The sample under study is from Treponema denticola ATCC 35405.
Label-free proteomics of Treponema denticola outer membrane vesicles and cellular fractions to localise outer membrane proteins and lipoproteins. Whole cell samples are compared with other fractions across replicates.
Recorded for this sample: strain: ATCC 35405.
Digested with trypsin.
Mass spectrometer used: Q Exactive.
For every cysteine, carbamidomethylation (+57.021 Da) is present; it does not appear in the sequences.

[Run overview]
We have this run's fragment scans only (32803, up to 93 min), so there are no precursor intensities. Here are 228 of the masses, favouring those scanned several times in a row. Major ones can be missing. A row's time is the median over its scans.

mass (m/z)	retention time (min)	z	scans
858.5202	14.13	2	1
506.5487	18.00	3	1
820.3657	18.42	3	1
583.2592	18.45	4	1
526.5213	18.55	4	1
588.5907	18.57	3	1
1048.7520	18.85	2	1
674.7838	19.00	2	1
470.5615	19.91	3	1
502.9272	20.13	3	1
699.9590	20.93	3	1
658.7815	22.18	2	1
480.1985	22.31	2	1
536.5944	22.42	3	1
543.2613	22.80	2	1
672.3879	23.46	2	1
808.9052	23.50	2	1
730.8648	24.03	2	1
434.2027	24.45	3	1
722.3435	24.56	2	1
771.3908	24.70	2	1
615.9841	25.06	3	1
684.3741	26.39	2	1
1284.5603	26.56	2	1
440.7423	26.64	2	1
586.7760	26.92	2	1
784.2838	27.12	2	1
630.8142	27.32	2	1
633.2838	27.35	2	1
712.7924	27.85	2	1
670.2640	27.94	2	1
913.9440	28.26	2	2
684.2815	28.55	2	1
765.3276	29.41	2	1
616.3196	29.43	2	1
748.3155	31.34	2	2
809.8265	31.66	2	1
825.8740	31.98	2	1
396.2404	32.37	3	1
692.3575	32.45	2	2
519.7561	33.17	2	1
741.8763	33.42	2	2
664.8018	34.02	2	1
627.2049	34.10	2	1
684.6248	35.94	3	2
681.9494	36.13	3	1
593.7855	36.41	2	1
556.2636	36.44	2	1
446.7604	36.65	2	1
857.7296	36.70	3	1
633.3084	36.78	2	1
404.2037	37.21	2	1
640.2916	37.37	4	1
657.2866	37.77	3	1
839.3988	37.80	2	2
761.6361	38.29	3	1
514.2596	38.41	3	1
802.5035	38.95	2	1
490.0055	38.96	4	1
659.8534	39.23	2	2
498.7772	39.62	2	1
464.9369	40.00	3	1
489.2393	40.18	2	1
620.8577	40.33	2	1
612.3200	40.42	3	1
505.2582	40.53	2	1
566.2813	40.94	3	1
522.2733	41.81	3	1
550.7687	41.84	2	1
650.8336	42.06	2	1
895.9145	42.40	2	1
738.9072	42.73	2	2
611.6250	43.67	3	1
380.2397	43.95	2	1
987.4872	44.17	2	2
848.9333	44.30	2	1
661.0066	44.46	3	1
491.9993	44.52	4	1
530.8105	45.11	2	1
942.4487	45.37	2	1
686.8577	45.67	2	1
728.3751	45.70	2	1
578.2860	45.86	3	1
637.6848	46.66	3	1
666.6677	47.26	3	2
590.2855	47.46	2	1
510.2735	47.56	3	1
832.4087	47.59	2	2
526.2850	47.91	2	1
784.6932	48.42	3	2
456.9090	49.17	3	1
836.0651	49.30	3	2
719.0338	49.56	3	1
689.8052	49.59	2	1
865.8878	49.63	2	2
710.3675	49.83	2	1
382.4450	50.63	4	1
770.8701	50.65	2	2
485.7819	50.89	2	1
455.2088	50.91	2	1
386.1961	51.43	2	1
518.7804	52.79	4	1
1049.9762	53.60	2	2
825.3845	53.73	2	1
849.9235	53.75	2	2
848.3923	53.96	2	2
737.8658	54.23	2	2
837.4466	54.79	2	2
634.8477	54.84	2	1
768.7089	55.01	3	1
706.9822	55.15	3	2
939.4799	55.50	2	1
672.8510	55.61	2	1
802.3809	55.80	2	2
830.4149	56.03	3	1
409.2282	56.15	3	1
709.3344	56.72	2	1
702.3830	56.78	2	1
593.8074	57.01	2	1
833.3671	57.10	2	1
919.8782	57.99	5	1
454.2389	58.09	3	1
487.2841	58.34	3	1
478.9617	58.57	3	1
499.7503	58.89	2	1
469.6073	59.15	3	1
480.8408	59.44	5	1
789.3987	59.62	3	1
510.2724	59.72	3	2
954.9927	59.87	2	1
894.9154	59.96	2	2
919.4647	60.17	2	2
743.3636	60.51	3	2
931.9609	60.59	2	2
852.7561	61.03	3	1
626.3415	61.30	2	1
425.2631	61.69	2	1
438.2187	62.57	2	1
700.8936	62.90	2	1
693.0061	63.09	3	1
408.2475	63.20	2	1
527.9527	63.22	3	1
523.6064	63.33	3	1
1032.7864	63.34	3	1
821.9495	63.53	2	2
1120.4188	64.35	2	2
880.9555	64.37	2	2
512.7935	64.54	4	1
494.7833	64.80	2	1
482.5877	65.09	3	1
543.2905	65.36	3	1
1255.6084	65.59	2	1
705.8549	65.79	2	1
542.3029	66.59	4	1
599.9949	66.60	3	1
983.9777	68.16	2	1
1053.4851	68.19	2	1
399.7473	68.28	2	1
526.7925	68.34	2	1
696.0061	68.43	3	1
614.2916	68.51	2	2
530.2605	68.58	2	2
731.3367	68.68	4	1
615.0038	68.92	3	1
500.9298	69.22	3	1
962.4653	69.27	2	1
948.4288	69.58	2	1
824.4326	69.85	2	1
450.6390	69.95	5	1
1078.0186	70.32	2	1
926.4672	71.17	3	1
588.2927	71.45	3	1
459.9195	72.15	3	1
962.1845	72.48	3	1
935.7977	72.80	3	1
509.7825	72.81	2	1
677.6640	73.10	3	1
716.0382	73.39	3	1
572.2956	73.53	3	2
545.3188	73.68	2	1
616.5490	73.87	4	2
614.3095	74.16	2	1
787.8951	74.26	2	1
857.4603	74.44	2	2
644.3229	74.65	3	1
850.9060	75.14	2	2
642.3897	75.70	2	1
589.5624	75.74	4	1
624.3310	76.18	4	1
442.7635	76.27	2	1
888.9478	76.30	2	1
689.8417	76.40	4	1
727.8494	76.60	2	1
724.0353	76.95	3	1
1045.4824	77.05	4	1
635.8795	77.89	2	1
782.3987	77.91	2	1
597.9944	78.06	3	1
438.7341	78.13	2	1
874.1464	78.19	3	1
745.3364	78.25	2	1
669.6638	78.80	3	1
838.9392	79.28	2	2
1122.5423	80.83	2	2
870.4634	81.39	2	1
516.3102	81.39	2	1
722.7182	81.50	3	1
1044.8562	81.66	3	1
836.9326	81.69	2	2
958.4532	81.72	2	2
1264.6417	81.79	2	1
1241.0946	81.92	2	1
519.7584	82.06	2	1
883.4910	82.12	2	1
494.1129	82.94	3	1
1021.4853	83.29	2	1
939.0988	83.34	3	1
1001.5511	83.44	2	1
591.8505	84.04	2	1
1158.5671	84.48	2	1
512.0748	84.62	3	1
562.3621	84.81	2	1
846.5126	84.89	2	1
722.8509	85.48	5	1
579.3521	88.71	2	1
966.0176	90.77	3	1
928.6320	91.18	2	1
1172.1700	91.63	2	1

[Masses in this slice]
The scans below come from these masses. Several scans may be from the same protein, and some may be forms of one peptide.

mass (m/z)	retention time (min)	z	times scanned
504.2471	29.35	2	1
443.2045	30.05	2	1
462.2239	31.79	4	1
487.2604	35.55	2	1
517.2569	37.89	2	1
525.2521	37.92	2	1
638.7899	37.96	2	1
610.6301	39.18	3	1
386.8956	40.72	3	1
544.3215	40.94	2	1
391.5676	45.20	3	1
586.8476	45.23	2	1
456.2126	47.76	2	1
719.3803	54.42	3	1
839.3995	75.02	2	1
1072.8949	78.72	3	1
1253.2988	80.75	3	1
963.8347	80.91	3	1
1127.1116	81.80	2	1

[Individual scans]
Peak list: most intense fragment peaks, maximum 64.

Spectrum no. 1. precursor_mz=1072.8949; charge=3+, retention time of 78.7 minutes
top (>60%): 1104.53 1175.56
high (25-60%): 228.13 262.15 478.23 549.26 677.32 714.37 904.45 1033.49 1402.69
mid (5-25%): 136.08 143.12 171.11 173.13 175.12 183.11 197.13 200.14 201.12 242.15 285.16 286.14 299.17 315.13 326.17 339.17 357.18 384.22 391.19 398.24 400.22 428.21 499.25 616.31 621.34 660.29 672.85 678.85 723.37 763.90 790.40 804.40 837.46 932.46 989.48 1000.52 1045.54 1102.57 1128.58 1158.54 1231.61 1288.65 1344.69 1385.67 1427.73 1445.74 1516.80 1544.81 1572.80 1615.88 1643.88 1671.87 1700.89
Peptide candidates:
1. ADLGAYQNRLELTVVGINIAAENLQASESR isolated at M+1, probability 0.99
Interpreted peaks: 1175.56 [y11], 1104.53 [y10], 262.15 [y2], 904.45 [y8], 1402.69 [y13], 549.26 [y5], 1033.49 [y9], 714.37 [b13-H2O++], 228.13 [int IN], 677.32 [y6], 478.23 [y4], 1572.80 [y15], 1231.61 [b11], 1288.65 [y12], 175.12 [y1], 285.16 [int GIN], 428.21 [b5], 200.14 [int IN-CO], 790.40 [y7], 723.37 [b13++], 616.31 [b11++], 1516.80 [a14], 357.18 [b4], 1544.81 [b14], 1344.69 [b12], 136.08 [immonium Y], 171.11 [int LG], 201.12 [int TV], 1643.88 [b15], 1445.74 [b13], 1700.89 [b16], 143.12 [int LG-CO], 384.22 [int VGIN], 1615.88 [a15], 391.19 [y3], 1671.87 [y16], 1427.73 [b13-H2O], 763.90 [b14-H2O++], 1102.57 [b10], 315.13 [int AEN], 398.24 [int GINI], 299.17 [int NIA], 989.48 [b9], 1158.54 [y11-NH3], 339.17 [y6++], 672.85 [b12++], 660.29 [y6-NH3], 173.13 [int TV-CO], 400.22 [a5], 1385.67 [y13-NH3], 183.11 [int TV-H2O], 242.15 [int LQ]

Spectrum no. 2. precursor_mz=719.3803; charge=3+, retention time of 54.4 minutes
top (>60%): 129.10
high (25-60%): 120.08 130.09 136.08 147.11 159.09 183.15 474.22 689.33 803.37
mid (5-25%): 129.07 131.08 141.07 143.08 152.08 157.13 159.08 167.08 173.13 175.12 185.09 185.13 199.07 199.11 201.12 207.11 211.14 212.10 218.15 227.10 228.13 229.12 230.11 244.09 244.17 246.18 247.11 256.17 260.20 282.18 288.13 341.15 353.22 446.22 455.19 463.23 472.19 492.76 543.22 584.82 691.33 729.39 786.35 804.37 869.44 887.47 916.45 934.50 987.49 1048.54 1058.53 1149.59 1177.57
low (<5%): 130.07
Peptide candidates:
1. KKNEASAASPLAAINPENMAK isolated at M+1, probability 0.99
Interpreted peaks: 129.10 [b2++], 147.11 [y1], 689.33 [y6], 130.09 [y1-NH3], 803.37 [y7], 341.15 [int NPE], 887.47 [b9], 218.15 [y2], 201.12 [y2-NH3], 1058.53 [y10], 987.49 [y9], 463.23 [y4], 455.19 [int NPEN], 492.76 [b10++], 916.45 [y8], 212.10 [int ASA-H2O], 869.44 [b9-H2O], 282.18 [int PLA], 353.22 [int PLAA], 543.22 [int PENMA], 230.11 [int ASA], 584.82 [b12++], 786.35 [y7-NH3], 472.19 [int PENM], 729.39 [b7], 256.17 [int LAA]

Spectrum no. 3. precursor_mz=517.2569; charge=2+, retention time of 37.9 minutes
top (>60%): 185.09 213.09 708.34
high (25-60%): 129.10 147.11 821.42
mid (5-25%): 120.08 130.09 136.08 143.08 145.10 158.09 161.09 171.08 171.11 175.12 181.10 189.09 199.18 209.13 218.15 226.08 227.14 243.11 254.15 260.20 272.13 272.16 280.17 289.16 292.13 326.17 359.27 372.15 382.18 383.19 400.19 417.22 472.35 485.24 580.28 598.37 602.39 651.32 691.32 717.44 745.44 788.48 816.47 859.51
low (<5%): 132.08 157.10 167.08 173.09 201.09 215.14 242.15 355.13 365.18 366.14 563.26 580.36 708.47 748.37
Peptide candidates:
1. (+26)-ADLGAYQNR, probability 0.85
Interpreted peaks: 213.09 [b2], 185.09 [a2], 708.34 [y6], 821.42 [y7], 136.08 [immonium Y], 175.12 [y1], 580.28 [y4], 651.32 [y5], 292.13 [int YQ], 243.11 [int QN], 272.13 [y2-NH3], 417.22 [y3], 171.11 [int LG], 383.19 [b4], 326.17 [b3], 158.09 [y1-NH3], 400.19 [y3-NH3], 691.32 [y6-NH3], 289.16 [y2], 365.18 [b4-H2O], 242.15 [int LGA], 563.26 [y4-NH3]

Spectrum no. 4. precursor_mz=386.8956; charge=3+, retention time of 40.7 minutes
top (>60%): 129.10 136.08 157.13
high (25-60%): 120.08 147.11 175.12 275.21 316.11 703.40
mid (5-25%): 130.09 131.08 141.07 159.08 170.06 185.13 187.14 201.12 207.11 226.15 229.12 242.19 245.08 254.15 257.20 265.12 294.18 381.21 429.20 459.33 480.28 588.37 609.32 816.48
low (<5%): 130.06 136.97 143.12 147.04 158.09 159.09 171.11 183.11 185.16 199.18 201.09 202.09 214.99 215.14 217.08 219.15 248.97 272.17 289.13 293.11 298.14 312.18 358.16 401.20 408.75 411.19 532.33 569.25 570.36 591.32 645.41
Peptide candidates:
1. AIGTLDEAIKK, probability 0.99
Interpreted peaks: 157.13 [a2], 129.10 [y1-H2O], 147.11 [y1], 316.11 [int DEA], 275.21 [y2], 703.40 [y6], 130.09 [y1-NH3], 429.20 [int LDEA], 588.37 [y5], 185.13 [b2], 816.48 [y7], 459.33 [y4], 257.20 [y2-H2O], 358.16 [int LDE], 408.75 [y7++], 570.36 [y5-H2O]

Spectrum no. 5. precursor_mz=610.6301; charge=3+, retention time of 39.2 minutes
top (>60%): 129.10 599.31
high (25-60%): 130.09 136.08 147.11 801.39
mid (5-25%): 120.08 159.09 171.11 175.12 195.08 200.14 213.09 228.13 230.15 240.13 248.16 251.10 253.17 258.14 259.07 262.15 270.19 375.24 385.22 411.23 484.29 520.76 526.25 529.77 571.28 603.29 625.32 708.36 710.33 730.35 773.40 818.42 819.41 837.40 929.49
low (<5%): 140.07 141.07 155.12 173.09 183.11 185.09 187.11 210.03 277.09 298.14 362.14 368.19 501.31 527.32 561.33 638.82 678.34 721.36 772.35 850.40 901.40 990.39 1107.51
Peptide candidates:
1. IRDVDMAKEM(ox)VDYTK, probability 0.99
Interpreted peaks: 129.10 [y1-H2O], 599.31 [b5], 136.08 [immonium Y], 147.11 [y1], 130.09 [y1-NH3], 801.39 [b7], 730.35 [b6], 773.40 [a7], 248.16 [y2], 411.23 [y3], 929.49 [b8], 520.76 [b9-H2O++], 529.77 [b9++], 385.22 [b3], 253.17 [b2-NH3], 837.40 [y7-CH4SO], 526.25 [y4], 259.07 [int EM(ox)-H2O], 230.15 [y2-H2O], 200.14 [int AK], 625.32 [y5], 258.14 [int KE], 240.13 [int KE-H2O], 603.29 [b10++], 270.19 [b2], 710.33 [b12++], 484.29 [b4], 368.19 [b3-NH3], 362.14 [int M(ox)VD], 277.09 [int EM(ox)], 772.35 [y6], 901.40 [y7]

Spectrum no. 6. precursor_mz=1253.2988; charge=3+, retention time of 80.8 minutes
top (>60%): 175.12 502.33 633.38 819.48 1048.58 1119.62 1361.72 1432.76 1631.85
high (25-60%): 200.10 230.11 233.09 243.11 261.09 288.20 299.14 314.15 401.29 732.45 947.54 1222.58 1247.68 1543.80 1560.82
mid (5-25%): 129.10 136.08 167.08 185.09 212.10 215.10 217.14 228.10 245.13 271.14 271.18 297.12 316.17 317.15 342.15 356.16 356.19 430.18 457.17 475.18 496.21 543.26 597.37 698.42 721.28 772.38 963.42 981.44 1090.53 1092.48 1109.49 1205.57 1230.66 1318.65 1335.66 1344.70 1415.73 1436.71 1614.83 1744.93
Peptide candidates:
1. EMVDYTKNQILTQSGTAMLAQANQATQSVMTLLR isolated at M+2, probability 0.98
Interpreted peaks: 1361.72 [y12], 175.12 [y1], 1048.58 [y9], 1432.76 [y13], 1119.62 [y10], 633.38 [y5], 1631.85 [y15], 819.48 [y7], 502.33 [y4], 1560.82 [y14], 288.20 [y2], 261.09 [b2], 401.29 [y3], 947.54 [y8], 233.09 [a2], 1247.68 [y11], 230.11 [int TQ], 243.11 [int NQ], 200.10 [int AQ], 732.45 [y6], 1543.80 [y14-NH3], 1222.58 [b10], 314.15 [int QAN], 299.14 [int TQS-H2O], 1109.49 [b9], 136.08 [immonium Y], 1744.93 [y16], 1335.66 [b11], 356.19 [int NQI], 1344.70 [y12-NH3], 317.15 [int TQS], 342.15 [b3-H2O], 475.18 [b4], 1230.66 [y11-NH3], 1614.83 [y15-NH3], 981.44 [b8], 212.10 [int TQ-H2O], 1415.73 [y13-NH3], 963.42 [b8-H2O], 215.10 [int VD], 316.17 [int AML], 271.18 [y2-NH3], 271.14 [int AQA], 245.13 [int ML], 1436.71 [b12], 217.14 [int ML-CO]

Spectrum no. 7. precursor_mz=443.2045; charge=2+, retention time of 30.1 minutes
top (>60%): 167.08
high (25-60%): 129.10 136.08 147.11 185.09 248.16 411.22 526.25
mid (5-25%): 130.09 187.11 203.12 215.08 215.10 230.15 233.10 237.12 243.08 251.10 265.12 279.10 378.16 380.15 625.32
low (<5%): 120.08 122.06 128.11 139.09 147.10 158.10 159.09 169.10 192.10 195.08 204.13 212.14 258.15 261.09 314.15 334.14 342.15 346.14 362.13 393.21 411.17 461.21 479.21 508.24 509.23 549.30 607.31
Relative to scan 5, this peptide measures about 944.47 Da lighter. Shared peaks include scan 5's y1, y2, y3, y4 and y5.
Peptide candidates:
1. EMVDYTK, probability 0.99
Interpreted peaks: 248.16 [y2], 136.08 [immonium Y], 147.11 [y1], 526.25 [y4], 129.10 [y1-H2O], 411.22 [y3], 130.09 [y1-NH3], 251.10 [int DY-CO], 625.32 [y5], 233.10 [a2], 230.15 [y2-H2O], 279.10 [int DY], 215.10 [int VD], 237.12 [int YT-CO], 265.12 [int YT], 380.15 [int DYT], 243.08 [b2-H2O], 187.11 [int VD-CO], 378.16 [int VDY], 393.21 [y3-H2O], 508.24 [y4-H2O], 261.09 [b2], 509.23 [y4-NH3], 362.13 [int DYT-H2O], 479.21 [int VDYT], 346.14 [int MVD], 607.31 [y5-H2O], 342.15 [b3-H2O]

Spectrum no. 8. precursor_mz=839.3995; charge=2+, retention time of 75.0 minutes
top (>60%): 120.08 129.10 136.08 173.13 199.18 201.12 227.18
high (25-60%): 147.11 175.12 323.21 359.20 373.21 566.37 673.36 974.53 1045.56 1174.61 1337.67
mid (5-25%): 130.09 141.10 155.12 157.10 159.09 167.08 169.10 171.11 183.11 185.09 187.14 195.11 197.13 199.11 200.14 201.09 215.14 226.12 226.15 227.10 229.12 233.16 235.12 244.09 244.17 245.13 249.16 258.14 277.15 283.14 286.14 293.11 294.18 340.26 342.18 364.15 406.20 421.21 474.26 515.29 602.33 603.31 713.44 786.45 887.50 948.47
Peptide candidates:
1. N(deam)IGDESIMTIETPEK, probability 0.85
Interpreted peaks: 201.12 [a2], 129.10 [y1-H2O], 373.21 [y3], 147.11 [y1], 130.09 [y1-NH3], 474.26 [y4], 229.12 [b2], 948.47 [y8], 286.14 [b3], 603.31 [y5], 258.14 [a3]

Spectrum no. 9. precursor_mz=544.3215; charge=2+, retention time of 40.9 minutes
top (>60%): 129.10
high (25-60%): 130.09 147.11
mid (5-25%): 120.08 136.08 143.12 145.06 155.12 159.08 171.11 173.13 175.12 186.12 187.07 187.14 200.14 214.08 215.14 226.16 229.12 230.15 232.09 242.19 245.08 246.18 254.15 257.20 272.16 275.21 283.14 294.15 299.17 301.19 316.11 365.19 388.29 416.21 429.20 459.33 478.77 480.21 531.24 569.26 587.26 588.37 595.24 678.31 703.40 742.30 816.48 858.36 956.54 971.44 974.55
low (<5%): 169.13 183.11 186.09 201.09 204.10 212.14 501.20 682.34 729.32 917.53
Against scan 4, the neutral mass is about 71.04 Da lighter. The peaks in common include that scan's y1, y2, y4, y5, y6 and y7.
Peptide candidates:
1. IGTLDEAIKK, probability 0.99
Interpreted peaks: 129.10 [y1-H2O], 147.11 [y1], 130.09 [y1-NH3], 275.21 [y2], 703.40 [y6], 316.11 [int DEA], 974.55 [y9], 171.11 [b2], 429.20 [int LDEA], 816.48 [y7], 254.15 [b3-H2O], 272.16 [b3], 588.37 [y5], 388.29 [y3], 459.33 [y4], 143.12 [a2], 257.20 [y2-H2O], 956.54 [y9-H2O], 478.77 [y9-H2O++], 917.53 [y8], 682.34 [b7-H2O]

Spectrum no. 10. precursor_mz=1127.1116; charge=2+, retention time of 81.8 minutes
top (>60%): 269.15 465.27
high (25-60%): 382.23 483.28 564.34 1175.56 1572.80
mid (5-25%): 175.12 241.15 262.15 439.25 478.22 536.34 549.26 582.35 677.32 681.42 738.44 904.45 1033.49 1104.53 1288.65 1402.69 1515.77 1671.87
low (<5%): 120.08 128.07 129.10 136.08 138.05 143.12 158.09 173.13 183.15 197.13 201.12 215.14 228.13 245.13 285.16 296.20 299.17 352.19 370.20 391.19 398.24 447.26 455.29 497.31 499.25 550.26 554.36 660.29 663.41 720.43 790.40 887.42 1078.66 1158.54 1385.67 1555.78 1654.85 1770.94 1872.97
Peptide candidates:
1. (+26)-LELTVVGINIAAENLQASESR, probability 0.90
Interpreted peaks: 465.27 [b4-H2O], 269.15 [b2], 564.34 [b5-H2O], 483.28 [b4], 1572.80 [y15], 382.23 [b3], 1175.56 [y11], 1402.69 [y13], 241.15 [a2], 1671.87 [y16], 262.15 [y2], 1104.53 [y10], 904.45 [y8], 582.35 [b5], 738.44 [b7], 549.26 [y5], 1288.65 [y12], 478.22 [y4], 175.12 [y1], 1033.49 [y9], 681.42 [b6], 1515.77 [y14], 677.32 [y6], 790.40 [y7], 215.14 [int LT], 1555.78 [y15-NH3], 1385.67 [y13-NH3], 391.19 [y3], 1770.94 [y17], 228.13 [int IN], 554.36 [a5], 201.12 [int TV], 197.13 [int LT-H2O], 455.29 [a4], 285.16 [int GIN], 887.42 [y8-NH3], 173.13 [int TV-CO], 1654.85 [y16-NH3], 245.13 [y2-NH3], 398.24 [int GINI], 1158.54 [y11-NH3], 660.29 [y6-NH3], 720.43 [b7-H2O], 663.41 [b6-H2O], 299.17 [int NIA], 158.09 [y1-NH3]

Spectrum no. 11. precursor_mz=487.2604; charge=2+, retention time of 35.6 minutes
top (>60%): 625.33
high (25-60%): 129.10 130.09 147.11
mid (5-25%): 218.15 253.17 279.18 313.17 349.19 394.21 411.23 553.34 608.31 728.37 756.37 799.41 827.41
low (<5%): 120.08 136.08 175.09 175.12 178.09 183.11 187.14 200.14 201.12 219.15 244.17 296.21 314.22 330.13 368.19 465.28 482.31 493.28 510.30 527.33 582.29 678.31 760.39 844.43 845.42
Peptide candidates:
1. (+26)-IRDVDMAK, probability 0.90
Interpreted peaks: 625.33 [b5], 129.10 [y1-H2O], 130.09 [y1-NH3], 147.11 [y1], 756.37 [b6], 799.41 [a7], 218.15 [y2], 313.17 [b5++], 608.31 [b5-NH3], 411.23 [b3], 394.21 [b3-NH3], 349.19 [y3], 279.18 [b2-NH3], 827.41 [b7], 728.37 [a6], 510.30 [b4], 200.14 [y2-H2O], 330.13 [int DVD], 678.31 [y6], 482.31 [a4], 493.28 [b4-NH3], 296.21 [b2], 201.12 [y2-NH3]

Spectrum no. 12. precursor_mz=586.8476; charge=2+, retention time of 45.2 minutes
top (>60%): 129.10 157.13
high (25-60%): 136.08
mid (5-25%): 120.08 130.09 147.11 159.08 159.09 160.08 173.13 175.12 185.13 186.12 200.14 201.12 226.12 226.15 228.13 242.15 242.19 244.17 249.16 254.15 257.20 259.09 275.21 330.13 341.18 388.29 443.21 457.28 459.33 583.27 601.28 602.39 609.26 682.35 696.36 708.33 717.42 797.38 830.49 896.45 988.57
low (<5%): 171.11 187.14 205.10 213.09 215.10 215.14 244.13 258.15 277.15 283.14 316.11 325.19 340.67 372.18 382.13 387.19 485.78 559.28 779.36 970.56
Relative to scan 4, the neutral mass is about 14.02 Da heavier. The peaks in common include that scan's b2, y1, y2 and y4. Moved by the same mass: that scan's y5 to 602.39, y6 to 717.42.
Peptide candidates:
1. AIGTLDE(me)AIKK, probability 0.90
Interpreted peaks: 157.13 [a2], 129.10 [y1-H2O], 147.11 [y1], 988.57 [y9], 275.21 [y2], 185.13 [b2], 130.09 [y1-NH3], 330.13 [int DE(me)A], 717.42 [y6], 602.39 [y5], 443.21 [int LDE(me)A], 388.29 [y3], 242.15 [b3], 257.20 [y2-H2O], 459.33 [y4], 696.36 [b7-H2O], 372.18 [int LDE(me)], 970.56 [y9-H2O], 325.19 [b4-H2O], 387.19 [int GTLD], 485.78 [y9-H2O++]

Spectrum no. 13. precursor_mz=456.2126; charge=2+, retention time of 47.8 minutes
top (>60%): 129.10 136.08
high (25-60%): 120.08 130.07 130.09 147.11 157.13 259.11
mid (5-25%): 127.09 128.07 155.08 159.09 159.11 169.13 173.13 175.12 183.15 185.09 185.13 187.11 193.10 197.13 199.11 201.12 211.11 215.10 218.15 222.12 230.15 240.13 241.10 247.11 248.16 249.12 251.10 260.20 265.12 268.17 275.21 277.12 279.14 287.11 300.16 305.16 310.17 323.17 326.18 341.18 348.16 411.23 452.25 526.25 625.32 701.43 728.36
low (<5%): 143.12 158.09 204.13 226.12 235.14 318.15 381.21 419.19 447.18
Relative to scan 7, this peptide measures about 26.02 Da heavier. The peaks in common include that scan's y1, y2, y3, y4 and y5. Shifted by that mass: that scan's b2 to 287.11.
Peptide candidates:
1. (+26)-EMVDYTK, probability 0.90
Interpreted peaks: 129.10 [y1-H2O], 136.08 [immonium Y], 259.11 [a2], 147.11 [y1], 130.09 [y1-NH3], 248.16 [y2], 287.11 [b2], 411.23 [y3], 526.25 [y4], 128.07 [a1], 625.32 [y5], 230.15 [y2-H2O]

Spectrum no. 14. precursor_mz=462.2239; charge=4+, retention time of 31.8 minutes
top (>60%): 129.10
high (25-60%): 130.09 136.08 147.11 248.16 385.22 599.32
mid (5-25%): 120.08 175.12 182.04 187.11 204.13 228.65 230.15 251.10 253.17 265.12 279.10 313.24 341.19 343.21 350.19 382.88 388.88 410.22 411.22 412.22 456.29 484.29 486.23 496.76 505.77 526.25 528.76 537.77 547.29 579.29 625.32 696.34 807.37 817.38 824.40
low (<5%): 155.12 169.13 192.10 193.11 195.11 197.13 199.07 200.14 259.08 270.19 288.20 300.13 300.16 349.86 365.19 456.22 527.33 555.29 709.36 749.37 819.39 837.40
Compared with scan 5, this peptide measures about 16.00 Da heavier. The peaks in common include scan 5's b3, b4, b5, y1, y2, y3, y4 and y5. Moved by the same mass, divided by the ion's charge: scan 5's b7 to 817.38, b9++ to 537.77.
Peptide candidates:
1. IRDVDM(ox)AKEM(ox)VDYTK, probability 0.99
Interpreted peaks: 129.10 [y1-H2O], 147.11 [y1], 599.32 [b5], 136.08 [immonium Y], 385.22 [b3], 248.16 [y2], 130.09 [y1-NH3], 411.22 [y3], 526.25 [y4], 253.17 [b2-NH3], 251.10 [int DY-CO], 230.15 [y2-H2O], 484.29 [b4], 537.77 [b9++], 456.29 [a4], 528.76 [b9-H2O++], 817.38 [b7], 265.12 [int YT], 486.23 [int RDVD], 279.10 [int DY], 625.32 [y5], 270.19 [b2], 837.40 [y7-CH4SO], 193.11 [b3++], 200.14 [int AK], 300.16 [b5++]

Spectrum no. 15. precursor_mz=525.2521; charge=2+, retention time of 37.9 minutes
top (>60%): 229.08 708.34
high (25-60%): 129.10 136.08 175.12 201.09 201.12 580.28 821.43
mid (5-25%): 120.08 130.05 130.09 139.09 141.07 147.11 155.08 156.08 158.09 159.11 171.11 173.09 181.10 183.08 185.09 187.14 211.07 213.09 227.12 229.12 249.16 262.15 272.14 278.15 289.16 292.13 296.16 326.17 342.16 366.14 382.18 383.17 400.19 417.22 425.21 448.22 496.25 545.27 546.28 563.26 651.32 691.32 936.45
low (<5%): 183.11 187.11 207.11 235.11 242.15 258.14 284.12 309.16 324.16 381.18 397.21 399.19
Compared with scan 3, this peptide measures about 15.99 Da heavier. Shared peaks include that scan's y1, y2, y3, y4, y5, y6 and y7. Moved by the same mass: scan 3's b2 to 229.08, b3 to 342.16, b4 to 399.19.
Peptide candidates:
1. (ac)-ADLGAYQNR, probability 0.90
Interpreted peaks: 708.34 [y6], 229.08 [b2], 136.08 [immonium Y], 201.09 [a2], 175.12 [y1], 580.28 [y4], 821.43 [y7], 651.32 [y5], 292.13 [int YQ], 272.14 [y2-NH3], 417.22 [y3], 158.09 [y1-NH3], 211.07 [b2-H2O], 400.19 [y3-NH3], 171.11 [int LG], 936.45 [y8], 289.16 [y2], 691.32 [y6-NH3], 563.26 [y4-NH3], 342.16 [b3], 399.19 [b4], 207.11 [int AY-CO], 381.18 [b4-H2O], 242.15 [int LGA], 324.16 [b3-H2O], 235.11 [int AY]

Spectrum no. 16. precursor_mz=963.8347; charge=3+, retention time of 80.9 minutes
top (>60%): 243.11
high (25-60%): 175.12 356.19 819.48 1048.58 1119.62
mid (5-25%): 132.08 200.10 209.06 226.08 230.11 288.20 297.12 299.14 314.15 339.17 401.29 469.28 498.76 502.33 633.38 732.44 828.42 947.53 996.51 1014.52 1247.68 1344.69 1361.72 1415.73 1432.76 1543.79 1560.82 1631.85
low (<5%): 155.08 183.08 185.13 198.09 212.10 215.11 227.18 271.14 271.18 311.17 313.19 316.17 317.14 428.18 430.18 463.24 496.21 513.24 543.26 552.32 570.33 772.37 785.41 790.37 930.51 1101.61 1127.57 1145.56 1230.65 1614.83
Peptide candidates:
1. NQILTQSGTAMLAQANQATQSVMTLLR, probability 0.99
Interpreted peaks: 243.11 [b2], 356.19 [b3], 1048.58 [y9], 1119.62 [y10], 819.48 [y7], 175.12 [y1], 226.08 [b2-NH3], 633.38 [y5], 1361.72 [y12], 502.33 [y4], 1432.76 [y13], 947.53 [y8], 288.20 [y2], 401.29 [y3], 1247.68 [y11], 200.10 [int AQ], 732.44 [y6], 469.28 [b4], 314.15 [int QAN], 1631.85 [y15], 339.17 [b3-NH3], 1560.82 [y14], 299.14 [int TQS-H2O], 230.11 [int TQ], 1344.69 [y12-NH3], 996.51 [b10-H2O], 1415.73 [y13-NH3], 1014.52 [b10], 1543.79 [y14-NH3], 1230.65 [y11-NH3], 570.33 [b5], 930.51 [y8-NH3], 317.14 [int TQS], 1614.83 [y15-NH3], 1145.56 [b11], 271.18 [y2-NH3], 1101.61 [y10-H2O], 313.19 [int LAQ], 316.17 [int AML], 212.10 [int TQ-H2O], 785.41 [b7], 227.18 [int IL], 185.13 [int LA], 215.11 [a2], 271.14 [int AQA]

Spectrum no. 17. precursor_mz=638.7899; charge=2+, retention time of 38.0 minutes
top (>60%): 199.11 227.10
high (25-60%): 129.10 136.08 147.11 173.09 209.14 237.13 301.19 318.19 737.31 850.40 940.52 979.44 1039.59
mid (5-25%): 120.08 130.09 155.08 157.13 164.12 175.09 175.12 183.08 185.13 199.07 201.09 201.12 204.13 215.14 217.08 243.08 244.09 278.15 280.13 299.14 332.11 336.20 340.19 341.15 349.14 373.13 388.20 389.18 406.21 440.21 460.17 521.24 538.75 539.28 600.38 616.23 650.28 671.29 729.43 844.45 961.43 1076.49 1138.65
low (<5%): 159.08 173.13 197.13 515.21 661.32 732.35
Peptide candidates:
1. EAPELSEDQMK, probability 0.99
Interpreted peaks: 850.40 [y7], 737.31 [y6], 129.10 [y1-H2O], 979.44 [y8], 173.09 [a2], 147.11 [y1], 521.24 [y4], 340.19 [int PEL], 389.18 [y3-NH3], 130.09 [y1-NH3], 278.15 [y2], 406.21 [y3], 650.28 [y5], 280.13 [b3-H2O], 388.20 [y3-H2O], 538.75 [y9++], 460.17 [int SEDQ], 961.43 [y8-H2O], 183.08 [b2-H2O], 1076.49 [y9], 201.09 [b2], 332.11 [int SED], 671.29 [int PELSED], 373.13 [int EDQ]

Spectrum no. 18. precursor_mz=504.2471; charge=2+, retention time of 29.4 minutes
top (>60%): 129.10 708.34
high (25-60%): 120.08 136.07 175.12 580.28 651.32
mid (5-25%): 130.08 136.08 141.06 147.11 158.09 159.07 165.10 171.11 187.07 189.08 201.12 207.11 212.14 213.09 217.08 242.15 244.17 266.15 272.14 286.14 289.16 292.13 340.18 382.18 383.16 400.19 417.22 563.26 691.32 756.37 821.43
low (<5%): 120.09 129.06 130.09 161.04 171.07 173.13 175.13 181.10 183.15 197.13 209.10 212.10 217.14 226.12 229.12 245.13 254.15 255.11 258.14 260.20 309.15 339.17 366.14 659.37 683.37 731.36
Relative to scan 3, this peptide measures about 26.02 Da lighter. Shared peaks include that scan's y2, y3, y4, y5, y6 and y7.
Peptide candidates:
1. ADLGAYQNR, probability 0.99
Interpreted peaks: 708.34 [y6], 580.28 [y4], 651.32 [y5], 821.43 [y7], 417.22 [y3], 289.16 [y2], 292.13 [int YQ], 272.14 [y2-NH3], 159.07 [a2], 158.09 [y1-NH3], 691.32 [y6-NH3], 286.14 [int DLG], 400.19 [y3-NH3], 242.15 [int LGA], 563.26 [y4-NH3], 339.17 [b4-H2O]

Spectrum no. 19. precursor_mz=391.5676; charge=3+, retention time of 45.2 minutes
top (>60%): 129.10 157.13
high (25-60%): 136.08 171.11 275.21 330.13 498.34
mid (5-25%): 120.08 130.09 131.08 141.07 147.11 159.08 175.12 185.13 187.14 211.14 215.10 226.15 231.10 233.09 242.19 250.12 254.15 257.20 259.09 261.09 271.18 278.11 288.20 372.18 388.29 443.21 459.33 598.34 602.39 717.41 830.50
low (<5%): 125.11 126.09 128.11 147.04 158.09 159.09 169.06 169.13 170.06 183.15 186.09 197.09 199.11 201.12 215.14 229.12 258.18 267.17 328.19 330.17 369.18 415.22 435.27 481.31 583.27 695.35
Same neutral mass as scan 12, at another charge and at about the same time. Shared peaks include scan 12's b2, y1, y2, y3, y4, y5 and y6.
Peptide candidates:
1. AIGTLDE(me)AIKK, probability 0.90
Interpreted peaks: 157.13 [a2], 129.10 [y1-H2O], 330.13 [int DE(me)A], 275.21 [y2], 717.41 [y6], 147.11 [y1], 130.09 [y1-NH3], 602.39 [y5], 185.13 [b2], 443.21 [int LDE(me)A], 372.18 [int LDE(me)], 830.50 [y7], 388.29 [y3], 459.33 [y4], 257.20 [y2-H2O], 258.18 [y2-NH3], 328.19 [int E(me)AI], 330.17 [int TLD]

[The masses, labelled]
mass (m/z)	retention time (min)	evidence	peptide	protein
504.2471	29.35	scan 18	ADLGAYQNR	Flagellin (Q73NZ6)
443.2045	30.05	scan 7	EMVDYTK	Flagellin (Q73NZ6)
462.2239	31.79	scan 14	IRDVDM(ox)AKEM(ox)VDYTK	Flagellin (Q73NZ6)
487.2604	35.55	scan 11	(+26)-IRDVDMAK	Flagellin (Q73NZ6)
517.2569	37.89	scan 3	(+26)-ADLGAYQNR	Flagellin (Q73NZ6)
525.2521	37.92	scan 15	(ac)-ADLGAYQNR	Flagellin (Q73NZ6)
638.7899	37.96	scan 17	EAPELSEDQMK	Conserved domain protein (Q73JI3)
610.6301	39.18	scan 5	IRDVDMAKEM(ox)VDYTK	Flagellin (Q73NZ6)
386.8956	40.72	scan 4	AIGTLDEAIKK	Flagellin (Q73NZ6)
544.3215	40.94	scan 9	IGTLDEAIKK	Flagellin (Q73NZ6)
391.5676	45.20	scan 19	AIGTLDE(me)AIKK	Flagellin (Q73NZ6)
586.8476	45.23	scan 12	AIGTLDE(me)AIKK	Flagellin (Q73NZ6)
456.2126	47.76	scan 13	(+26)-EMVDYTK	Flagellin (Q73NZ6)
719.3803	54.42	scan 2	KKNEASAASPLAAINPENMAK isolated at M+1	Conserved domain protein (Q73JI3)
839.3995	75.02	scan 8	N(deam)IGDESIMTIETPEK	Flagellin (Q73NZ6)
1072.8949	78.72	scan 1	ADLGAYQNRLELTVVGINIAAENLQASESR isolated at M+1	Flagellin (Q73NZ6)
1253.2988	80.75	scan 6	EMVDYTKNQILTQSGTAMLAQANQATQSVMTLLR isolated at M+2	Flagellin (Q73NZ6)
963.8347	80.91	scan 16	NQILTQSGTAMLAQANQATQSVMTLLR	Flagellin (Q73NZ6)
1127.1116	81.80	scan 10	(+26)-LELTVVGINIAAENLQASESR	Flagellin (Q73NZ6)

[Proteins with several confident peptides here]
- Scans 1, 3, 4, 5, 6, 7, 8, 9, 10, 11, 12, 13, 14, 15, 16, 18 and 19: 11 peptides of Flagellin (TDE_1004, Q73NZ6). These scans cover residues 181-195, 199-209 and 215-286 of its 286 residues.
- Scans 2 and 17: 2 peptides of Conserved domain protein (TDE_2435, Q73JI3). These scans cover residues 34-54 and 86-96 of its 198 residues.